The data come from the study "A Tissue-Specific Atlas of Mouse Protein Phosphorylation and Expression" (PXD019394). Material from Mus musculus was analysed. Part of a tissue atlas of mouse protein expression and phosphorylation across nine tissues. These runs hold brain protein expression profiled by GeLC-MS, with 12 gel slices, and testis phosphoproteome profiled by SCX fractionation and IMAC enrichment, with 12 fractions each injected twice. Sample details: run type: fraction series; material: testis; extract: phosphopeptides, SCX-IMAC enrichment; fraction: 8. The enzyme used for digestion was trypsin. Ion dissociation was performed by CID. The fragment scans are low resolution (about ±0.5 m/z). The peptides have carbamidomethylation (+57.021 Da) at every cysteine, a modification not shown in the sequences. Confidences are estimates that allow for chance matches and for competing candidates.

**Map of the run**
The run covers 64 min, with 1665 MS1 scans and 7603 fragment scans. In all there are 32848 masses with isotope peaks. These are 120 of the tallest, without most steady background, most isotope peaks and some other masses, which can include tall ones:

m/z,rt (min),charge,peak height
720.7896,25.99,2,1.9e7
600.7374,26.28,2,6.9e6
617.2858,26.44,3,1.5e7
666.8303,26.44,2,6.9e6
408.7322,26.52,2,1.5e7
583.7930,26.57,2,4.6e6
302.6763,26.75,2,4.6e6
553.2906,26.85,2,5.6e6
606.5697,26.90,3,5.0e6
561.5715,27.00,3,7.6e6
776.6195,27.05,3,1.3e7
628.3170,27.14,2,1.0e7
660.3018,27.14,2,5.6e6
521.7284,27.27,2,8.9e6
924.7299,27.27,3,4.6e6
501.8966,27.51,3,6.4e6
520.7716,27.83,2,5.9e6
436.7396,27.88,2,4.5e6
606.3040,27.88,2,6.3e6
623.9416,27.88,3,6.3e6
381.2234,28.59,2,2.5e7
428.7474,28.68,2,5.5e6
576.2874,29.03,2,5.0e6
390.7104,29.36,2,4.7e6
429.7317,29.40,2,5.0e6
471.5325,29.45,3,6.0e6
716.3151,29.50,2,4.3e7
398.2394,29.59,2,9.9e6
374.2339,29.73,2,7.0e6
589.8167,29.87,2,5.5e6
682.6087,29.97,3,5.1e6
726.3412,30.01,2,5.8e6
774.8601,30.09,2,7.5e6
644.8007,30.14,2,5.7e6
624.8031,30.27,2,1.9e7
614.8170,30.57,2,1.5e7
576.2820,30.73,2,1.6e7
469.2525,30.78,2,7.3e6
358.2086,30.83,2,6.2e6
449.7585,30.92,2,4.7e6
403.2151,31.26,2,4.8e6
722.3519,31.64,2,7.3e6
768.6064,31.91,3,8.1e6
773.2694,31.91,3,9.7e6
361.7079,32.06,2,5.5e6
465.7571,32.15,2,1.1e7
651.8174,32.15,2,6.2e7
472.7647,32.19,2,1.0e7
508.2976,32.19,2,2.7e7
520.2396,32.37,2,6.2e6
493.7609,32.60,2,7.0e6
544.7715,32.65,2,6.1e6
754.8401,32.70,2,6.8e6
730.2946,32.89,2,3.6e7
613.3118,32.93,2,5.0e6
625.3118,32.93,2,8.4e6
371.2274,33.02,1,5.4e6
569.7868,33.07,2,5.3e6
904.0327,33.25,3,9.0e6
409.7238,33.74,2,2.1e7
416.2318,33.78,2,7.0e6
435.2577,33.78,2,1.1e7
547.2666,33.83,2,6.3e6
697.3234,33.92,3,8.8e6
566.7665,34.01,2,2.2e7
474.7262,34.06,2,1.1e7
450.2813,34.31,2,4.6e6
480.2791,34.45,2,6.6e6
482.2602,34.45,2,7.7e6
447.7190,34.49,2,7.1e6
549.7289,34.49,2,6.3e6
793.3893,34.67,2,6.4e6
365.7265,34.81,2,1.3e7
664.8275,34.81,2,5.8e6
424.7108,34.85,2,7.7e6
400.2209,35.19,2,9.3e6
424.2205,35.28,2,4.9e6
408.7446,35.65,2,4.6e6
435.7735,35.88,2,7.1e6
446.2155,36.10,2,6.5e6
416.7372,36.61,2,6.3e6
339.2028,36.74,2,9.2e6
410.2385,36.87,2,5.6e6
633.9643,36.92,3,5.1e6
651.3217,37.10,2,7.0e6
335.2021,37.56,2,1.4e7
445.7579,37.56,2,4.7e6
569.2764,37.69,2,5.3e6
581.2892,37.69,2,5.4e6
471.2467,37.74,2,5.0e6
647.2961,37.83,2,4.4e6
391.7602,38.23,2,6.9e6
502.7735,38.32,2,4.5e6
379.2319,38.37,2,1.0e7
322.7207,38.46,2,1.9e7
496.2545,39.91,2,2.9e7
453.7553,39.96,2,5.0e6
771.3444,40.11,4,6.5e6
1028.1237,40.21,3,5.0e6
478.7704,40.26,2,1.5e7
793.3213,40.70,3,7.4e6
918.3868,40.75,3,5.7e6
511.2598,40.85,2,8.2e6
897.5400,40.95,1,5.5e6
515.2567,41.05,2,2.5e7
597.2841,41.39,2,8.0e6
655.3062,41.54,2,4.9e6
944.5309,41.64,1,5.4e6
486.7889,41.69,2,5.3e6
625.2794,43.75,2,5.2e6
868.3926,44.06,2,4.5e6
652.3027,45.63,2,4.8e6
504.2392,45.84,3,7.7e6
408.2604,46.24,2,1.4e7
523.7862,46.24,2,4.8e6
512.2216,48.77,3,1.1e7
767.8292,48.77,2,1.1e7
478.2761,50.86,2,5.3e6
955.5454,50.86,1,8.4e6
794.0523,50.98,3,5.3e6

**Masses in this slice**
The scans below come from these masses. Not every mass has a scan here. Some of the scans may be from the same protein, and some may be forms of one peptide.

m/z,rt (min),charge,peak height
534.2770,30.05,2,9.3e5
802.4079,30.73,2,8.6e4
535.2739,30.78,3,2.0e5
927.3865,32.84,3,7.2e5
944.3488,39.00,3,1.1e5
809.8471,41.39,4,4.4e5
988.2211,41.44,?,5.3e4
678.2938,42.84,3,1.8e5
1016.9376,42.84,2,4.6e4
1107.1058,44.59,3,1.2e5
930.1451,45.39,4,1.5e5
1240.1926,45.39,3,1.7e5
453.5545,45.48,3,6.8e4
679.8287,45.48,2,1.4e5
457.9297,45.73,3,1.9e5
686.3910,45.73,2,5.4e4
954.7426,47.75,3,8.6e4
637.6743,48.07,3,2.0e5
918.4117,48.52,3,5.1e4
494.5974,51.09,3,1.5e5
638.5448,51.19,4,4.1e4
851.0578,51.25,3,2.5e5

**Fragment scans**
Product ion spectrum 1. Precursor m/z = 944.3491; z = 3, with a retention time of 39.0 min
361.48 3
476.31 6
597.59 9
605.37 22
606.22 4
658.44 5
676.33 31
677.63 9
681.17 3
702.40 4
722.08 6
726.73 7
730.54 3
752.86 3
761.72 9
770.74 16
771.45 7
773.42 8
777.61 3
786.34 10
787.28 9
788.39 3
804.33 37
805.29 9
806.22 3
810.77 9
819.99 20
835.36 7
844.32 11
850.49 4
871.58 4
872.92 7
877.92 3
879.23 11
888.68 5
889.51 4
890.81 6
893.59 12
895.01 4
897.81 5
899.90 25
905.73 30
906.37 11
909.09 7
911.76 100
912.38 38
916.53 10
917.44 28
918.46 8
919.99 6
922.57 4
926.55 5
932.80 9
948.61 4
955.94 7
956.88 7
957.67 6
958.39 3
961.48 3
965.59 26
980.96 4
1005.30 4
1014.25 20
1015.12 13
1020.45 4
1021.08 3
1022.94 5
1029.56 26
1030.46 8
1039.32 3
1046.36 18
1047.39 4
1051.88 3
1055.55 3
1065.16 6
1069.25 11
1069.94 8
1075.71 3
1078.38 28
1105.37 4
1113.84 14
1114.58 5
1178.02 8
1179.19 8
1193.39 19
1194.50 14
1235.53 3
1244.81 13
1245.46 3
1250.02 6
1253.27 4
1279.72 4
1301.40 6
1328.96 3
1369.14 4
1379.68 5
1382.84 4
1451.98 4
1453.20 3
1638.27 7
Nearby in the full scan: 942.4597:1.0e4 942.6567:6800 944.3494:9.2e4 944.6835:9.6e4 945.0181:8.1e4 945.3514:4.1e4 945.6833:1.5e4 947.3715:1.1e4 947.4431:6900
Ions assigned: 476.31 y4+, 605.37 y5+, 676.33 y6+, 804.33 y7+, 917.44 y8+, 1046.36 y9+, 1193.39 y10+, 597.59 y10++, 1379.68 y12+, 906.37 y16++, 1020.45 b9+, 726.73 b13++, 819.99 b15++, 893.59 b16++, 1014.25 b18++, 1078.38 b19++, 1113.84 b20++, 786.34 y7-H2O+, 677.63 b13-H3PO4++, 770.74 b15-H3PO4++, 810.77 b15-H2O++, 844.32 b16-H3PO4++, 909.09 b17-H3PO4++, 965.59 b18-H3PO4++, 1065.16 b20-H3PO4++, 1244.81 b23-H3PO4++, 1029.56 b19-H3PO4++ or y9-NH3+, 911.76 parent-H3PO4+++, 606.22 y5+ iso1, 918.46 y8+ iso1, 1194.50 y10+ iso1
Possible identities:
  TGAS(+79.97)QGRDS(+79.97)DSDDGEFEIQAEDDAR	35%
  TGAS(+79.97)QGRDSDS(+79.97)DDGEFEIQAEDDAR	25%
  T(+79.97)GAS(+79.97)QGRDSDSDDGEFEIQAEDDAR	20%
  TGASQGRDS(+79.97)DS(+79.97)DDGEFEIQAEDDAR	5%
From: ATP-dependent RNA helicase DDX54 (Ddx54, Q8K4L0)

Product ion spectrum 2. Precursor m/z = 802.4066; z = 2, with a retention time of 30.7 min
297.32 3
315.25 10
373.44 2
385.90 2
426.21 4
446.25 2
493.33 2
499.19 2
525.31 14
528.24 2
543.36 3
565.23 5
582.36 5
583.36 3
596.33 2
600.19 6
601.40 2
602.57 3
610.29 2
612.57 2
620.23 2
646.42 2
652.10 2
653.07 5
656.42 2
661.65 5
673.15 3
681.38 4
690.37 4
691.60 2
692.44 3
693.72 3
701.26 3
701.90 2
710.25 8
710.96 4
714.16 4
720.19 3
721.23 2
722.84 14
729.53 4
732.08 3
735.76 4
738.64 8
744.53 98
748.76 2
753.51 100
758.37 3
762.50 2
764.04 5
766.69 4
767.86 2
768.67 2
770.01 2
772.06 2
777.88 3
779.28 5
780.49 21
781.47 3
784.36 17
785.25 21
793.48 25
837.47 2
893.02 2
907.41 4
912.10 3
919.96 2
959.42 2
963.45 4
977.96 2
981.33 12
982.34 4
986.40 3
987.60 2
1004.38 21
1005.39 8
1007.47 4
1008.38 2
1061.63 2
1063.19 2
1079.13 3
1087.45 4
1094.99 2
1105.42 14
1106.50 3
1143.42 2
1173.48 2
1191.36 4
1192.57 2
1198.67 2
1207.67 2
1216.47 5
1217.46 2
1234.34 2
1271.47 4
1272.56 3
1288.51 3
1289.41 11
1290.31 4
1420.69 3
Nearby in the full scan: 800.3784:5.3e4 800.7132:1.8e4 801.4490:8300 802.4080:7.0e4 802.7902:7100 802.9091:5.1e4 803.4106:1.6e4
Ions assigned: 315.25 y3+, 525.31 y5+, 779.28 y7+, 907.41 y8+, 1004.38 y9+, 1105.42 y10+, 710.25 y13++, 600.19 b6+, 1289.41 b12+, 681.38 y7-H3PO4+, 986.40 y9-H2O+, 1007.47 y10-H3PO4+, 1087.45 y10-H2O+, 1216.47 y11-H2O+, 981.33 b10-H3PO4+, 1271.47 b12-H2O+, 753.51 parent-H3PO4++, 793.48 parent-H2O++, 982.34 b10-H3PO4+ iso1, 1005.39 y9+ iso1, 1008.38 y10-H3PO4+ iso1, 1106.50 y10+ iso1, 1290.31 b12+ iso1
Possible identities:
  ALNAETPKSS(+79.97)PLPAK	90%
  ALNAETPKS(+79.97)SPLPAK	10%
From: 7SK snRNA methylphosphate capping enzyme (Mepce, Q8K3A9)

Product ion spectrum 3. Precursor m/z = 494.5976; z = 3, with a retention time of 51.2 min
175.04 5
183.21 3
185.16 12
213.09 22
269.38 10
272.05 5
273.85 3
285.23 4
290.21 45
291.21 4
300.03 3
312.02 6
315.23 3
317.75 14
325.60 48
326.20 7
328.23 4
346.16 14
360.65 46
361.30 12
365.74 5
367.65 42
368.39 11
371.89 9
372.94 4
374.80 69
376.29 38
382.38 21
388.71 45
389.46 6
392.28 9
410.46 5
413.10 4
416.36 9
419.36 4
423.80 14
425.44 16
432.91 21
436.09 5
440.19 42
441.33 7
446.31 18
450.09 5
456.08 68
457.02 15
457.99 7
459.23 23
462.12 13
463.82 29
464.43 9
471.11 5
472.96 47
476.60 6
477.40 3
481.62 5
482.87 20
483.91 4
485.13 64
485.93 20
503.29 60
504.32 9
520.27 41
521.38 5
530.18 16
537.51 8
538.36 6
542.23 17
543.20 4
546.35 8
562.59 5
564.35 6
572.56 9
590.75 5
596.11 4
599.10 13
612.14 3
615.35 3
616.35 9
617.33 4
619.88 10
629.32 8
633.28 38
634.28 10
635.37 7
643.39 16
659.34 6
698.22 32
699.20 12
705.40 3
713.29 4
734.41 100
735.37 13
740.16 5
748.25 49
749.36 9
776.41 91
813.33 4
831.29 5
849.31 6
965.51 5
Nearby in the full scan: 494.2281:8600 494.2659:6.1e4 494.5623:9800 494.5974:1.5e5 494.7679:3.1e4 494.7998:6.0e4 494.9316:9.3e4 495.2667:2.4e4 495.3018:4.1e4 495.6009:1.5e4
Ions assigned: 520.27 y4+, 633.28 y5+, 734.41 y6+, 367.65 y6++, 472.96 y8++, 213.09 b3++, 748.25 b6+, 374.80 b6++, 849.31 b7+, 425.44 b7++, 546.35 b9++, 615.35 y5-H2O+, 616.35 y5-NH3+, 440.19 b4-H3PO4+, 325.60 b6-H3PO4++, 376.29 b7-H3PO4++, 416.36 b7-H2O++, 432.91 b8-H3PO4++, 462.12 parent-H3PO4+++, 441.33 b4-H3PO4+ iso1, 521.38 y4+ iso1, 634.28 y5+ iso1, 735.37 y6+ iso1, 749.36 b6+ iso1
Possible identities:
  T(+79.97)RSLPITIEMLK	55%
  TRS(+79.97)LPITIEMLK	45%
From: Phosphatase and actin regulator 4 (Phactr4, Q501J7)

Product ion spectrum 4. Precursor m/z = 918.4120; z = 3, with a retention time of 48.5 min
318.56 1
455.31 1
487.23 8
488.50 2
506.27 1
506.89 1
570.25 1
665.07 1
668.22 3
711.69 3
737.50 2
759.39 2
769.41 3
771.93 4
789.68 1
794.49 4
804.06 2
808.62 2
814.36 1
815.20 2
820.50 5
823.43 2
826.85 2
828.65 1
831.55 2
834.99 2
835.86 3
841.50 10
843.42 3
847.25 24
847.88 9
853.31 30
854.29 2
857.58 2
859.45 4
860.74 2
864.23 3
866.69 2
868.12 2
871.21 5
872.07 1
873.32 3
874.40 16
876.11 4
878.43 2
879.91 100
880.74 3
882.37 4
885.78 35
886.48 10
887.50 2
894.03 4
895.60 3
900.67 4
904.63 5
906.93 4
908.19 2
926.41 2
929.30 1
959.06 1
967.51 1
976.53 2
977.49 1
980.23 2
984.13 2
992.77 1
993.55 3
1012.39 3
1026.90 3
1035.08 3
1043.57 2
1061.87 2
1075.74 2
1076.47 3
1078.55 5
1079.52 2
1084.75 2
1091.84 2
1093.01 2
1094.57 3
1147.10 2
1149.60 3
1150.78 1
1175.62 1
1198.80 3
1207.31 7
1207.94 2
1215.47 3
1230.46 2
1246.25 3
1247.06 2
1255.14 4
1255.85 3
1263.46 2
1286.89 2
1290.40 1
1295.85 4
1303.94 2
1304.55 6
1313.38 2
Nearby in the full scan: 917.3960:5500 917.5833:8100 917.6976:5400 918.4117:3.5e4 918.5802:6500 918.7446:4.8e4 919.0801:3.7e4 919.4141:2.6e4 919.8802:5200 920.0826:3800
Ions assigned: 487.23 y4+, 668.22 y5+, 769.41 y6+, 882.37 y7+, 794.49 b7+, 1078.55 b10+, 1043.57 b18++, 886.48 y14-H2O++, 1255.14 b22-H3PO4++, 885.78 parent-H3PO4+++, 1079.52 b10+ iso1
Possible identities:
  KLVNPLELGNS(+79.97)SS(+79.97)QDEITT(+79.97)PSRK	30%
  KLVNPLELGNS(+79.97)S(+79.97)SQDEITT(+79.97)PSRK	30%
  KLVNPLELGNSS(+79.97)S(+79.97)QDEITT(+79.97)PSRK	25%
From: Synaptonemal complex protein 2 (Sycp2, Q9CUU3)

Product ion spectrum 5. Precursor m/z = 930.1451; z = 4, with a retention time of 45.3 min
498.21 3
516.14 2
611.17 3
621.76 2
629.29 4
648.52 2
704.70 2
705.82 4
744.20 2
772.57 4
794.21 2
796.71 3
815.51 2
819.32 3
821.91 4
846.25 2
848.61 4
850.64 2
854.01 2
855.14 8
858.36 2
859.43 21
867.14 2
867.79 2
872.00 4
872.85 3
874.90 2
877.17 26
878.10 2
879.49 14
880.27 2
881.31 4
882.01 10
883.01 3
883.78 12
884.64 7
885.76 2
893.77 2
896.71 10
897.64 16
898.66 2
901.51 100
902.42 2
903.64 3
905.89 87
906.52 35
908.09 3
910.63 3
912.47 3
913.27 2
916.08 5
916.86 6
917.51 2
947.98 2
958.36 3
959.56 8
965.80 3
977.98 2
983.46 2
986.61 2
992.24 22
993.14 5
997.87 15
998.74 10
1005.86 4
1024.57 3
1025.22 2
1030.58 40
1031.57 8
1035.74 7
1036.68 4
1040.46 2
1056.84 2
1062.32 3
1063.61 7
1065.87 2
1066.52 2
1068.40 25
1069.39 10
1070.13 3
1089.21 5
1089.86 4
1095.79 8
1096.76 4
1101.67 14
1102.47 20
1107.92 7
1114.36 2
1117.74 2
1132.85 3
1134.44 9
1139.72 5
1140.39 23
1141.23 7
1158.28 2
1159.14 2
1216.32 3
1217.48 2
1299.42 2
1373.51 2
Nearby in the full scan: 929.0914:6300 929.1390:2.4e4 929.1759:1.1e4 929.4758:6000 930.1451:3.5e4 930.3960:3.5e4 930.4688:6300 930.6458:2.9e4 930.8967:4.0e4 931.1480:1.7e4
Ions assigned: 947.98 y16++, 896.71 y22+++, 1068.40 y27+++, 629.29 b6+, 744.20 b7+, 855.14 b15++, 992.24 b18-H3PO4++ or y25+++, 1030.58 b10+ or y26+++, 1140.39 y29+++ or b11-H2O+, 905.89 parent-H3PO4++++
Possible identities:
  ADLDTLDTKGQES(+79.97)SS(+79.97)DQEQVDVESIDFSKENK	20%
  ADLDTLDTKGQES(+79.97)S(+79.97)SDQEQVDVESIDFSKENK	20%
  ADLDTLDTKGQESS(+79.97)S(+79.97)DQEQVDVESIDFSKENK	15%
  ADLDTLDT(+79.97)KGQESSS(+79.97)DQEQVDVESIDFSKENK	10%
From: Chromosome alignment-maintaining phosphoprotein 1 (Champ1, Q8K327), if the peptide is right

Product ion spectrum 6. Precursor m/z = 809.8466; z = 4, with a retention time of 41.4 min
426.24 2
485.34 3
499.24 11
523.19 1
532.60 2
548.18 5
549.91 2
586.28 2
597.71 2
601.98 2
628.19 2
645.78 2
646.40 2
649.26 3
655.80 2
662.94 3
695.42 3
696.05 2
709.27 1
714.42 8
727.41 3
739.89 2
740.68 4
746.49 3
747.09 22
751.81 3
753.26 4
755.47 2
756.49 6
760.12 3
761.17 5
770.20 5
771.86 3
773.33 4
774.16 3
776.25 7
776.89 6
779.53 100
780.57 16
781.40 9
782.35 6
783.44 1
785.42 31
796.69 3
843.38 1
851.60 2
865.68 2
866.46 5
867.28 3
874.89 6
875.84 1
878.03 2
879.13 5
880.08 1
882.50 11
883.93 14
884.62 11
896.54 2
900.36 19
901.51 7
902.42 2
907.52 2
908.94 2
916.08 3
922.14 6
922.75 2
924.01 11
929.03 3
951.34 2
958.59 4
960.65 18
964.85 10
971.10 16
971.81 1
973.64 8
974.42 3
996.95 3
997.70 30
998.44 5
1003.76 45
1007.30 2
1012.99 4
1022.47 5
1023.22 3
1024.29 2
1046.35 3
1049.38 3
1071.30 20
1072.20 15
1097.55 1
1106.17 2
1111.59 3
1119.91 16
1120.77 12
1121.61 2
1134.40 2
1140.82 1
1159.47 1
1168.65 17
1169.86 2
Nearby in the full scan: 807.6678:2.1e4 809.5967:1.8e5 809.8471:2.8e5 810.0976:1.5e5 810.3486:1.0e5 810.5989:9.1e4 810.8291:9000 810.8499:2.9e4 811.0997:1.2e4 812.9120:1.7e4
Ions assigned: 924.01 y14++, 973.64 y15++, 1119.91 y18++, 960.65 y24+++, 1003.76 y25+++, 586.28 b5+, 900.36 b8+, 499.24 b9++, 882.50 b8-H2O+, 779.53 y19+++ or b21-H3PO4+++, 997.70 b9+ or y25-H2O+++, 1071.30 y17++ or y18-H3PO4++, 1168.65 y19++ or b21-H3PO4++, 785.42 parent-H3PO4++++, 901.51 b8+ iso1
Possible identities:
  VQENDGKEPPPVVNYEEDARS(+79.97)VTS(+79.97)MER via the M+1 peak	65%
  VQENDGKEPPPVVNYEEDARS(+79.97)VT(+79.97)SMER via the M+1 peak	15%
  VQENDGKEPPPVVNYEEDARSVT(+79.97)S(+79.97)MER via the M+1 peak	15%
From: Tyrosine-protein kinase Fer (Fer, P70451)

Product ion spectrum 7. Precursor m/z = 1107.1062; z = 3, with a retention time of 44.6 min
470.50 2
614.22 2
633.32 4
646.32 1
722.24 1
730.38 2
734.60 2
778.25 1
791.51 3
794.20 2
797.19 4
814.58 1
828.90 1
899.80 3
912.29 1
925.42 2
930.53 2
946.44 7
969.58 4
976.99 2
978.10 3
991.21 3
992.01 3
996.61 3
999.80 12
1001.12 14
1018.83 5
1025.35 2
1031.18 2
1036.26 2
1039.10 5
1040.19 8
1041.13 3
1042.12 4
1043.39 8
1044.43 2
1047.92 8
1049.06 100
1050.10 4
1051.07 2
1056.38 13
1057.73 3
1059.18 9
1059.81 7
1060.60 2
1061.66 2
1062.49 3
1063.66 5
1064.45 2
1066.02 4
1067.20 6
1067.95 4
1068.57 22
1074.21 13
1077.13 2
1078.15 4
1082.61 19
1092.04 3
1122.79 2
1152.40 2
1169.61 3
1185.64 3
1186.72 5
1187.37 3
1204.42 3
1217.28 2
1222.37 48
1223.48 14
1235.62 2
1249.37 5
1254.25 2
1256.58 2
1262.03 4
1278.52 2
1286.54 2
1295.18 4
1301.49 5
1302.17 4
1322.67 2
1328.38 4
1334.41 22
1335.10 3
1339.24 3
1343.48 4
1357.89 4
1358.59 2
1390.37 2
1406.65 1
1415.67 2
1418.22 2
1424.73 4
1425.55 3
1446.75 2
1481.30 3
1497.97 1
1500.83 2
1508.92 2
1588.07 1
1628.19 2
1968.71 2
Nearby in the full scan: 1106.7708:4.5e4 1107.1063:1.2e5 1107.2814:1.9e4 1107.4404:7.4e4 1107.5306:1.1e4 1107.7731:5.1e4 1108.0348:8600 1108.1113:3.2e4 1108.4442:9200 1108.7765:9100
Ions assigned: 633.32 y4+, 1056.38 y7+, 1185.64 y8+, 899.80 y13++, 1049.06 y16++, 946.44 b9+, 1222.37 b11+, 1262.03 b22++, 999.80 y16-H3PO4++, 1339.24 y22-H3PO4++, 1204.42 b11-H2O+, 1301.49 b12-H2O+, 1059.18 b19-NH3++, 1082.61 b20-H3PO4++, 1334.41 b23-H2O++, 1074.21 parent-H3PO4+++, 1223.48 b11+ iso1
Possible identities:
  SVNKDADSEYLPSNTS(+79.97)DDDEPYYYYCK via the M+1 peak	55%
  SVNKDADSEYLPSNT(+79.97)SDDDEPYYYYCK via the M+1 peak	30%
From: E3 ubiquitin-protein ligase SHPRH (Shprh, Q7TPQ3)

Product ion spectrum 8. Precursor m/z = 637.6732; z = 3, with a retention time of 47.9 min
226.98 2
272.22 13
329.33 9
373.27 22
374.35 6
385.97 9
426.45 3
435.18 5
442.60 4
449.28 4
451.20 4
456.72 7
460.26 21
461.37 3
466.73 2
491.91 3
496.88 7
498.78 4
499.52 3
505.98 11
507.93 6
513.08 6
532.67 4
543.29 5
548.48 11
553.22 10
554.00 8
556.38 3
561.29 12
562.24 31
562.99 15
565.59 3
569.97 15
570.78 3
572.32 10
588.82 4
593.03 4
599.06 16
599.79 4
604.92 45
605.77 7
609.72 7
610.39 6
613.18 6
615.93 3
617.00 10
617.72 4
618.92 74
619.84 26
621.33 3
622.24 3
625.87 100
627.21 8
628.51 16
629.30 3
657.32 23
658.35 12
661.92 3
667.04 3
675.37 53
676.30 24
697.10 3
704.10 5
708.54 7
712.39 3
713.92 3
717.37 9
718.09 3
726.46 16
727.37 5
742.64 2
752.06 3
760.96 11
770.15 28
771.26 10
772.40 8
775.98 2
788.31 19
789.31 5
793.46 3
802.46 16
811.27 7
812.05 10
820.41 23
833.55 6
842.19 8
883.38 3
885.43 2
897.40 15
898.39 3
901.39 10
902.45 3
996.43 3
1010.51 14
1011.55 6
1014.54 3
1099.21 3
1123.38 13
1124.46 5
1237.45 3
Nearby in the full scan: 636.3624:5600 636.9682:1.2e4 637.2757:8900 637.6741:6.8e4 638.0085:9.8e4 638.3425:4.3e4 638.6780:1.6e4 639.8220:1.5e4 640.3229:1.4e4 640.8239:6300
Ions assigned: 272.22 y2+, 373.27 y3+, 460.26 y4+, 561.29 y5+, 675.37 y6+, 788.31 y7+, 901.39 y8+, 1014.54 y9+, 507.93 y9++, 897.40 b7+, 1010.51 b8+, 505.98 b8++, 562.24 b9++, 618.92 b10++, 726.46 b12++, 770.15 b13++, 820.41 b14++, 543.29 y5-H2O+, 657.32 y6-H2O+, 456.72 b8-H3PO4++, 569.97 b10-H3PO4++, 627.21 b11-H3PO4++, 717.37 b12-H2O++, 760.96 b13-H2O++, 604.92 parent-H3PO4+++, 374.35 y3+ iso1, 461.37 y4+ iso1, 676.30 y6+ iso1, 789.31 y7+ iso1, 898.39 b7+ iso1, 902.45 y8+ iso1, 1011.55 b8+ iso1
Possible identities:
  YTVRS(+79.97)PILLINTSTPR	75%
  YT(+79.97)VRSPILLINTSTPR	20%
From: Synaptonemal complex protein 2 (Sycp2, Q9CUU3)

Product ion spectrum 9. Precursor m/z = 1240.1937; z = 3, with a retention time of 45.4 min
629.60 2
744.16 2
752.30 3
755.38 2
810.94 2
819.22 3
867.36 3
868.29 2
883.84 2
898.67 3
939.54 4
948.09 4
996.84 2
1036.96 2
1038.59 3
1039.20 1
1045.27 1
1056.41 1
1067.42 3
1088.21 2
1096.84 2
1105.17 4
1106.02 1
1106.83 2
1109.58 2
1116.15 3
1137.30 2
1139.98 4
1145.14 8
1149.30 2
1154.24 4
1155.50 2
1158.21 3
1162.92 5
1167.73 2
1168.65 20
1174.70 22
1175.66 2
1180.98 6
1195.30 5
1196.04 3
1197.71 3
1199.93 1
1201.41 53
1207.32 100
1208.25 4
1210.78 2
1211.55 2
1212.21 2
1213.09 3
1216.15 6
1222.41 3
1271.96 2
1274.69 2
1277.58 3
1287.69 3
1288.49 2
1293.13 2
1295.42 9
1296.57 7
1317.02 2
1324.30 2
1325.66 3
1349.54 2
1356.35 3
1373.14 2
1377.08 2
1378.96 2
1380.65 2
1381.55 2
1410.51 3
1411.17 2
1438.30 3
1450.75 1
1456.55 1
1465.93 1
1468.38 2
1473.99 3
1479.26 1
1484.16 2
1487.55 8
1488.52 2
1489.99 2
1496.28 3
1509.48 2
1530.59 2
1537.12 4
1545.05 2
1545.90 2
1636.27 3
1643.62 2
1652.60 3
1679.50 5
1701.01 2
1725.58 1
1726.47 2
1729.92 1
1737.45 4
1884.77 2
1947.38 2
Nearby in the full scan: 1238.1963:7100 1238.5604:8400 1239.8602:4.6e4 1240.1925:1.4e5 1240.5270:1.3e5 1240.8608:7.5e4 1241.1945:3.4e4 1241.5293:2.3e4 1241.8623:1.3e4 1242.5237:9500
Ions assigned: 752.30 y6+, 867.36 y7+, 1067.42 y9+, 1410.51 y12+, 948.09 y16++, 1487.55 y25++, 1154.24 b20++, 1496.28 y26-H3PO4++, 1356.35 b13-H3PO4+, 1725.58 b16-H3PO4+, 1162.92 b21-H3PO4++, 1377.08 b25-H3PO4++, 1737.45 b31-H3PO4++, 1145.14 b20-H2O++ or y30-H3PO4+++, 1295.42 y11+ or y22-H3PO4++, 1207.32 parent-H3PO4+++, 868.29 y7+ iso1, 1726.47 b16-H3PO4+ iso1
Possible identities:
  ADLDTLDTKGQES(+79.97)S(+79.97)SDQEQVDVESIDFSKENK via the M+1 peak	35%
  ADLDTLDTKGQES(+79.97)SS(+79.97)DQEQVDVESIDFSKENK via the M+1 peak	30%
  ADLDTLDTKGQESS(+79.97)S(+79.97)DQEQVDVESIDFSKENK via the M+1 peak	25%
From: Chromosome alignment-maintaining phosphoprotein 1 (Champ1, Q8K327)

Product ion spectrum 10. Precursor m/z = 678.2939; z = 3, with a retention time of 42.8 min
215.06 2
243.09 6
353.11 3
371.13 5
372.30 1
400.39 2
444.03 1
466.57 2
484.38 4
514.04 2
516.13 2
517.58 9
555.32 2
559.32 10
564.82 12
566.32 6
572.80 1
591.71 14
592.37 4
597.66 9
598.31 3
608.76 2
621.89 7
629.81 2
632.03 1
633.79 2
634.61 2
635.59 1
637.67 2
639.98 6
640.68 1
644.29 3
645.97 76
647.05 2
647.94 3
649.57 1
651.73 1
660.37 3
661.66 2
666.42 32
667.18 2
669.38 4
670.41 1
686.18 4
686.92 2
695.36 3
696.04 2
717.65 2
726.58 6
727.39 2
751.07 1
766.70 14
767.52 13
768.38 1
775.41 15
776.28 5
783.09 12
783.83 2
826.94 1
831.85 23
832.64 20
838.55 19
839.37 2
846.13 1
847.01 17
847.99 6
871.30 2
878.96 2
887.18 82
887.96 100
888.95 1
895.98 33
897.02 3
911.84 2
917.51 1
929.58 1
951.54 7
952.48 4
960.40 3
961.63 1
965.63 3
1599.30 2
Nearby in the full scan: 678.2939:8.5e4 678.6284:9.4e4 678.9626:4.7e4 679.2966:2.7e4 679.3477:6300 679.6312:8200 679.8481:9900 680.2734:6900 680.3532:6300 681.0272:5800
Ions assigned: 559.32 y4+, 566.32 y8++, 695.36 y10++, 775.41 y11++, 831.85 y12++, 895.98 y13++, 597.66 y13+++, 960.40 y14++, 243.09 b2+, 371.13 b3+, 644.29 b5+, 621.89 y9-H2O++, 726.58 y11-H3PO4++, 783.09 y12-H3PO4++, 847.01 y13-H3PO4++, 591.71 y13-H2O+++, 951.54 y14-H2O++, 353.11 b3-H2O+, 871.30 b13-H2O++, 215.06 a2+, 517.58 y11+++ or y8-H3PO4++, 766.70 y11-H2O++ or y11-NH3++, 645.97 parent-H3PO4+++, 372.30 b3+ iso1
Possible identities:
  LEQLCEEFS(+79.97)EEERVR	99%
From: Gametogenetin-binding protein 2 (Ggnbp2, Q5SV77)

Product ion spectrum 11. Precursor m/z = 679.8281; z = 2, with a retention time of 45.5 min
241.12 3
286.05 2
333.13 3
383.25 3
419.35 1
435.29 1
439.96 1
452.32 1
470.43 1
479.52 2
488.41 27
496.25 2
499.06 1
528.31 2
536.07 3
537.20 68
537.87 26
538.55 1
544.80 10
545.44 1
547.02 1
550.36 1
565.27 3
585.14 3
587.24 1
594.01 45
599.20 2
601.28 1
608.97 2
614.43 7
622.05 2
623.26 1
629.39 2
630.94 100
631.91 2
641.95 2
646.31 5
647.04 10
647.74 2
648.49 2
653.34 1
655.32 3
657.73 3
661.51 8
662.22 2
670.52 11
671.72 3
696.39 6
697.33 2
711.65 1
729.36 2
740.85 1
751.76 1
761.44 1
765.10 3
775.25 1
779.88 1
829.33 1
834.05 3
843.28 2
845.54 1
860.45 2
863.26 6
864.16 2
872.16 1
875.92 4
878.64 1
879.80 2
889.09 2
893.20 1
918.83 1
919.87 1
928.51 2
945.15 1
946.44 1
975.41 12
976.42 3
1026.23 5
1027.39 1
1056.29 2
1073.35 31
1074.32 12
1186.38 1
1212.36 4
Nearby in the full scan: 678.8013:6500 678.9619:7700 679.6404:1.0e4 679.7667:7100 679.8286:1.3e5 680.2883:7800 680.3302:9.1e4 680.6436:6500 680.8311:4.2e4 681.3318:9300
Ions assigned: 333.13 y2+, 599.20 y4+, 696.39 y5+, 863.26 y6+, 1073.35 y8+, 537.20 y8++, 594.01 y9++, 629.39 y10++, 286.05 b3+, 383.25 b4+, 496.25 b5+, 1026.23 b9+, 1212.36 b10+, 765.10 y6-H3PO4+, 975.41 y8-H3PO4+, 544.80 y9-H3PO4++, 565.27 b6-H3PO4+, 662.22 b7-H3PO4+, 928.51 b9-H3PO4+, 488.41 y8-H3PO4++ or y7++, 630.94 parent-H3PO4++, 670.52 parent-H2O++, 697.33 y5+ iso1, 864.16 y6+ iso1, 1027.39 b9+ iso1, 1074.32 y8+ iso1
Possible identities:
  TALPLS(+79.97)PEHWK	99%
From: Chromosome alignment-maintaining phosphoprotein 1 (Champ1, Q8K327)

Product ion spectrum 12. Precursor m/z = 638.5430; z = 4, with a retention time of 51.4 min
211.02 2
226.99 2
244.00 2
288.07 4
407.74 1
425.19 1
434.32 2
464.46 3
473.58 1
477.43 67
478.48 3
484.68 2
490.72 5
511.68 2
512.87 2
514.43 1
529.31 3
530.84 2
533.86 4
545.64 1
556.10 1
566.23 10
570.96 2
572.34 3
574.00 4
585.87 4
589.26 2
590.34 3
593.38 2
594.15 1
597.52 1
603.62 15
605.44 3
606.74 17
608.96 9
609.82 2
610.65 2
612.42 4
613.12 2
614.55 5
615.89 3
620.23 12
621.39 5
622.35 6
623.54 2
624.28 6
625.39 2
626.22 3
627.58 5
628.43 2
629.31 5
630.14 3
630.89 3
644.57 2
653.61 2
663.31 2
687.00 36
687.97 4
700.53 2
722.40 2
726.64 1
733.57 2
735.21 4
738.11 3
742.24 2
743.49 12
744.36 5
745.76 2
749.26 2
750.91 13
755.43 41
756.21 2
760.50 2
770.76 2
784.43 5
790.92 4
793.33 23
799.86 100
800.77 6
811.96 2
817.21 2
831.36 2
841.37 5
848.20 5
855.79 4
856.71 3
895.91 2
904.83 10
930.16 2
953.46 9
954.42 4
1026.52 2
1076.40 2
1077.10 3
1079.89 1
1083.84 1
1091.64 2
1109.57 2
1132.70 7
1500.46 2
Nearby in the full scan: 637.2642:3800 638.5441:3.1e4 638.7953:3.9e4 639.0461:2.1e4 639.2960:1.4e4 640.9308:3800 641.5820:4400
Ions assigned: 288.07 y2+, 529.31 y4+, 743.49 y6+, 953.46 y8+, 477.43 y8++, 590.34 y10++, 687.00 b11++, 735.21 b12++, 799.86 b13++, 566.23 b14+++, 904.83 b15++, 603.62 b15+++, 1132.70 b19++, 755.43 b19+++, 793.33 b20+++, 750.91 b13-H3PO4++, 855.79 b15-H3PO4++, 744.36 y6+ iso1
Possible identities:
  SRS(+79.97)PPDRDAT(+79.97)EPEPLVDQLIR	90%
From: F-box/WD repeat-containing protein 8 (Fbxw8, Q8BIA4)

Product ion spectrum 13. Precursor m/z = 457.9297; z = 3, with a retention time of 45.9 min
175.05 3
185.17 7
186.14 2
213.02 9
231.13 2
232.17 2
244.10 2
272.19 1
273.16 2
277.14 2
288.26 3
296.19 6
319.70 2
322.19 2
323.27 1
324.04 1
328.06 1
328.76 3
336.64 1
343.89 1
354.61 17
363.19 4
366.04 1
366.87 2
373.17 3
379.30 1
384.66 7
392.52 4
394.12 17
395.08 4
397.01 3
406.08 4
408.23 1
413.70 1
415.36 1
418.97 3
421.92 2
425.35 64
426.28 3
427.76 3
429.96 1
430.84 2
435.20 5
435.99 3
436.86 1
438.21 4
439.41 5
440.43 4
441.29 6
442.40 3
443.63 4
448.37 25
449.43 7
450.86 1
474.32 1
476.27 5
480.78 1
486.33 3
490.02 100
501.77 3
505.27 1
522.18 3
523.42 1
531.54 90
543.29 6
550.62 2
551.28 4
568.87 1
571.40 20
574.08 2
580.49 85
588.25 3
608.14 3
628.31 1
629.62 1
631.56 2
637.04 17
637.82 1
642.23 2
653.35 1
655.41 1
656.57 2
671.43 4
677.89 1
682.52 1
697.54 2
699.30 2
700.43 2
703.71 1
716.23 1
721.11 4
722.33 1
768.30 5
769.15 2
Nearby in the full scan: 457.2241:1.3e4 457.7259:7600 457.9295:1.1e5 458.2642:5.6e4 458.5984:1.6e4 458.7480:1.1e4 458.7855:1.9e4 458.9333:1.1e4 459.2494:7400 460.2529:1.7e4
Ions assigned: 175.05 y1+, 373.17 y3+, 486.33 y4+, 543.29 y5+, 490.02 y9++, 580.49 y10++, 637.04 y11++, 213.02 b2+, 394.12 b3+, 588.25 b5+, 531.54 y10-H3PO4++, 571.40 y10-H2O++, 354.61 y10-H3PO4+++, 296.19 b3-H3PO4+, 501.77 b10-H3PO4++, 185.17 a2+, 425.35 parent-H3PO4+++, 395.08 b3+ iso1
Possible identities:
  VLT(+79.97)PPKLGLTPR	99%
From: F-box/WD repeat-containing protein 9 (Fbxw9, F8VPX2)

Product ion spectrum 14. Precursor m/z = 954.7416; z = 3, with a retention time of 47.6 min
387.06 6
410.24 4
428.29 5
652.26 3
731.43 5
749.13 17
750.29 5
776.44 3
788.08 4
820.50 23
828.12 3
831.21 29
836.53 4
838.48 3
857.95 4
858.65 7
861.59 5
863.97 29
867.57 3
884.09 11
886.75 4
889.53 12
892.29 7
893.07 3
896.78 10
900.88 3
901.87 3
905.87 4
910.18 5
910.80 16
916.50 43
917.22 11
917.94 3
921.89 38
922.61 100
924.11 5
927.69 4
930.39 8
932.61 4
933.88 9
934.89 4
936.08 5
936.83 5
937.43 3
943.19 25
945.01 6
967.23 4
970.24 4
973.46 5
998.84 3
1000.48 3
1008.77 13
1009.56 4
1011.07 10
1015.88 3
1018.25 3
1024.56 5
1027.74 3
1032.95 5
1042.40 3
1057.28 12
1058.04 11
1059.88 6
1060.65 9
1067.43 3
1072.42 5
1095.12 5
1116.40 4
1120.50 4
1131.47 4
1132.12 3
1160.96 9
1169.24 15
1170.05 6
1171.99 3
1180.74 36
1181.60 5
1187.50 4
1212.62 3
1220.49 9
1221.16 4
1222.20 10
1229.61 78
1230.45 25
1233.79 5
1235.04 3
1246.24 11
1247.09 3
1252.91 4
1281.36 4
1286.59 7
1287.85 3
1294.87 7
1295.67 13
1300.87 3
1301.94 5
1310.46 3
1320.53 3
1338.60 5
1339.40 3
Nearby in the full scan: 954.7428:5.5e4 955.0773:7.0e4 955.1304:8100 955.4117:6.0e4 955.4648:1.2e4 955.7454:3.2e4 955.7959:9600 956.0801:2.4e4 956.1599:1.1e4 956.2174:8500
Ions assigned: 428.29 y4+, 652.26 y6+, 749.13 y7+, 1229.61 y21++, 863.97 y22+++, 1011.07 y18-H3PO4++, 1220.49 y21-H2O++, 1246.24 y22-H3PO4++, 1008.77 b17-H3PO4++, 1169.24 b20-H3PO4++, 916.50 a8+, 910.80 y15++ or y16-H3PO4++, 1057.28 b18-H3PO4++ or b17++, 1180.74 y21-H3PO4++ or y20++, 921.89 parent-H3PO4+++, 750.29 y7+ iso1
Possible identities:
  WSMPELAEVEENKKM(+15.99)S(+79.97)QPGS(+79.97)PSPK	80%
  WSMPELAEVEENKKM(+15.99)S(+79.97)QPGSPS(+79.97)PK	20%
From: Chromodomain-helicase-DNA-binding protein 4 (Chd4, Q6PDQ2)

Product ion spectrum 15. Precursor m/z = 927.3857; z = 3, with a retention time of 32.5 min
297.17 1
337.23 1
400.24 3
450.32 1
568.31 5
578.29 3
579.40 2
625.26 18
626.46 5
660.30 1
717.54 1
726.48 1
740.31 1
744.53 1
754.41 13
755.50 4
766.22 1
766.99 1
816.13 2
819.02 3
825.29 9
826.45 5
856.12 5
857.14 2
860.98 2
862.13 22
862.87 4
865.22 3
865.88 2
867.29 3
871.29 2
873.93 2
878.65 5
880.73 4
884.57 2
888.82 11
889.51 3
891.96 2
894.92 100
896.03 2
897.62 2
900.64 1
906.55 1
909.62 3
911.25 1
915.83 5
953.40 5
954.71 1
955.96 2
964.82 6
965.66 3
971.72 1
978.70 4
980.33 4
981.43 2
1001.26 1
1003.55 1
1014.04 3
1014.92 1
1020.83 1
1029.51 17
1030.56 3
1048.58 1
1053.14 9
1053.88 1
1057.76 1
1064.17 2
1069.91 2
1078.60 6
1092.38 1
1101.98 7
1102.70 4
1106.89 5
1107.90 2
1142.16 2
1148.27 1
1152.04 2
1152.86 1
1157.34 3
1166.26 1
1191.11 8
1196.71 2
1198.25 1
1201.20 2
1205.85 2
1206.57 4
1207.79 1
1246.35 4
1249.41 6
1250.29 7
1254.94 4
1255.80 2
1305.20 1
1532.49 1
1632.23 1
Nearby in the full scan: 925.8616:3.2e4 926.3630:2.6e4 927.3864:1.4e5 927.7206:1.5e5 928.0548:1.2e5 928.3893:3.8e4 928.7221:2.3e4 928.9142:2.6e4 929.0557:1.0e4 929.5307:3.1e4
Ions assigned: 400.24 y4+, 568.31 y6+, 625.26 y7+, 754.41 y8+, 825.29 y9+, 953.40 y11+, 1249.41 y13+, 867.29 y17++, 1101.98 y21++, 578.29 b6+, 1014.04 b19++, 1078.60 b20++, 1191.11 b23++, 915.83 y18-H2O++, 865.22 b16-H3PO4++, 964.82 b19-H3PO4++, 1029.51 b10-H2O+ or b20-H3PO4++, 1053.14 y20++ or y21-H3PO4++, 894.92 parent-H3PO4+++, 755.50 y8+ iso1, 826.45 y9+ iso1
Possible identities:
  LPAPAKPEQDS(+79.97)DSDS(+79.97)EGAAEGPAGAPR	45%
  LPAPAKPEQDSDS(+79.97)DS(+79.97)EGAAEGPAGAPR	40%
  LPAPAKPEQDS(+79.97)DS(+79.97)DSEGAAEGPAGAPR	10%
From: NFATC2-interacting protein (Nfatc2ip, O09130)

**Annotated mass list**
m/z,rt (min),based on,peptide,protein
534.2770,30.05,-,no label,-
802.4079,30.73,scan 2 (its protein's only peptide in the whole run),ALNAETPKSS(+79.97)PLPAK (site uncertain),Mepce (rests on one peptide)
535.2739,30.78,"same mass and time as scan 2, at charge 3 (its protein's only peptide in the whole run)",ALNAETPKSS(+79.97)PLPAK (site uncertain),Mepce (rests on one peptide)
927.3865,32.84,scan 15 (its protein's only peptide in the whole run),LPAPAKPEQDS(+79.97)DSDS(+79.97)EGAAEGPAGAPR (site uncertain),Nfatc2ip (rests on one peptide)
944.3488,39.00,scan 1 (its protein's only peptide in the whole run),TGAS(+79.97)QGRDS(+79.97)DSDDGEFEIQAEDDAR (site uncertain),Ddx54 (rests on one peptide)
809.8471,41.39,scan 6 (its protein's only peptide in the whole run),VQENDGKEPPPVVNYEEDARS(+79.97)VTS(+79.97)MER via the M+1 peak (site uncertain),Fer (rests on one peptide)
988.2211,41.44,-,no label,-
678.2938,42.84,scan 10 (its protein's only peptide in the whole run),LEQLCEEFS(+79.97)EEERVR,Ggnbp2 (rests on one peptide)
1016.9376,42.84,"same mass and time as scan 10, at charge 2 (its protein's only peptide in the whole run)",LEQLCEEFS(+79.97)EEERVR,Ggnbp2 (rests on one peptide)
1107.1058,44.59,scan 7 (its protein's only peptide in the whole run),SVNKDADSEYLPSNTS(+79.97)DDDEPYYYYCK via the M+1 peak (site uncertain),Shprh (rests on one peptide)
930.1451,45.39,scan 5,ADLDTLDTKGQES(+79.97)SS(+79.97)DQEQVDVESIDFSKENK (only a guess),"Champ1, if the peptide is right"
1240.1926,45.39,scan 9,ADLDTLDTKGQES(+79.97)S(+79.97)SDQEQVDVESIDFSKENK via the M+1 peak (site uncertain),Champ1
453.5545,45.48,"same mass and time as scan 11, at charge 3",TALPLS(+79.97)PEHWK,Champ1
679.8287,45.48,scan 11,TALPLS(+79.97)PEHWK,Champ1
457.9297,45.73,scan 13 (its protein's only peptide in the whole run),VLT(+79.97)PPKLGLTPR,Fbxw9 (rests on one peptide)
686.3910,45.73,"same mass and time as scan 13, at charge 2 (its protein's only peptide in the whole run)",VLT(+79.97)PPKLGLTPR,Fbxw9 (rests on one peptide)
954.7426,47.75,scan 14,WSMPELAEVEENKKM(+15.99)S(+79.97)QPGS(+79.97)PSPK (site uncertain),Chd4
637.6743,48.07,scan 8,YTVRS(+79.97)PILLINTSTPR (site uncertain),Sycp2
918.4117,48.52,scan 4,KLVNPLELGNS(+79.97)SS(+79.97)QDEITT(+79.97)PSRK (site uncertain),Sycp2
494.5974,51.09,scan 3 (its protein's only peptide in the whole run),T(+79.97)RSLPITIEMLK (site uncertain),Phactr4 (rests on one peptide)
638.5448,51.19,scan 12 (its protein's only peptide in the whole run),SRS(+79.97)PPDRDAT(+79.97)EPEPLVDQLIR,Fbxw8 (rests on one peptide)
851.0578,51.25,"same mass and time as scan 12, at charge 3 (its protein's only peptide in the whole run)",SRS(+79.97)PPDRDAT(+79.97)EPEPLVDQLIR,Fbxw8 (rests on one peptide)

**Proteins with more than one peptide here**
- Scans 4 and 8: 2 peptides of Synaptonemal complex protein 2 (Sycp2, Q9CUU3). These scans cover residues 446-468 and 483-498 of its 1500 residues.
- Scans 9 and 11: 2 peptides of Chromosome alignment-maintaining phosphoprotein 1 (Champ1, Q8K327). These scans cover residues 389-399 and 629-660 of its 802 residues. Scan 5 may belong here too.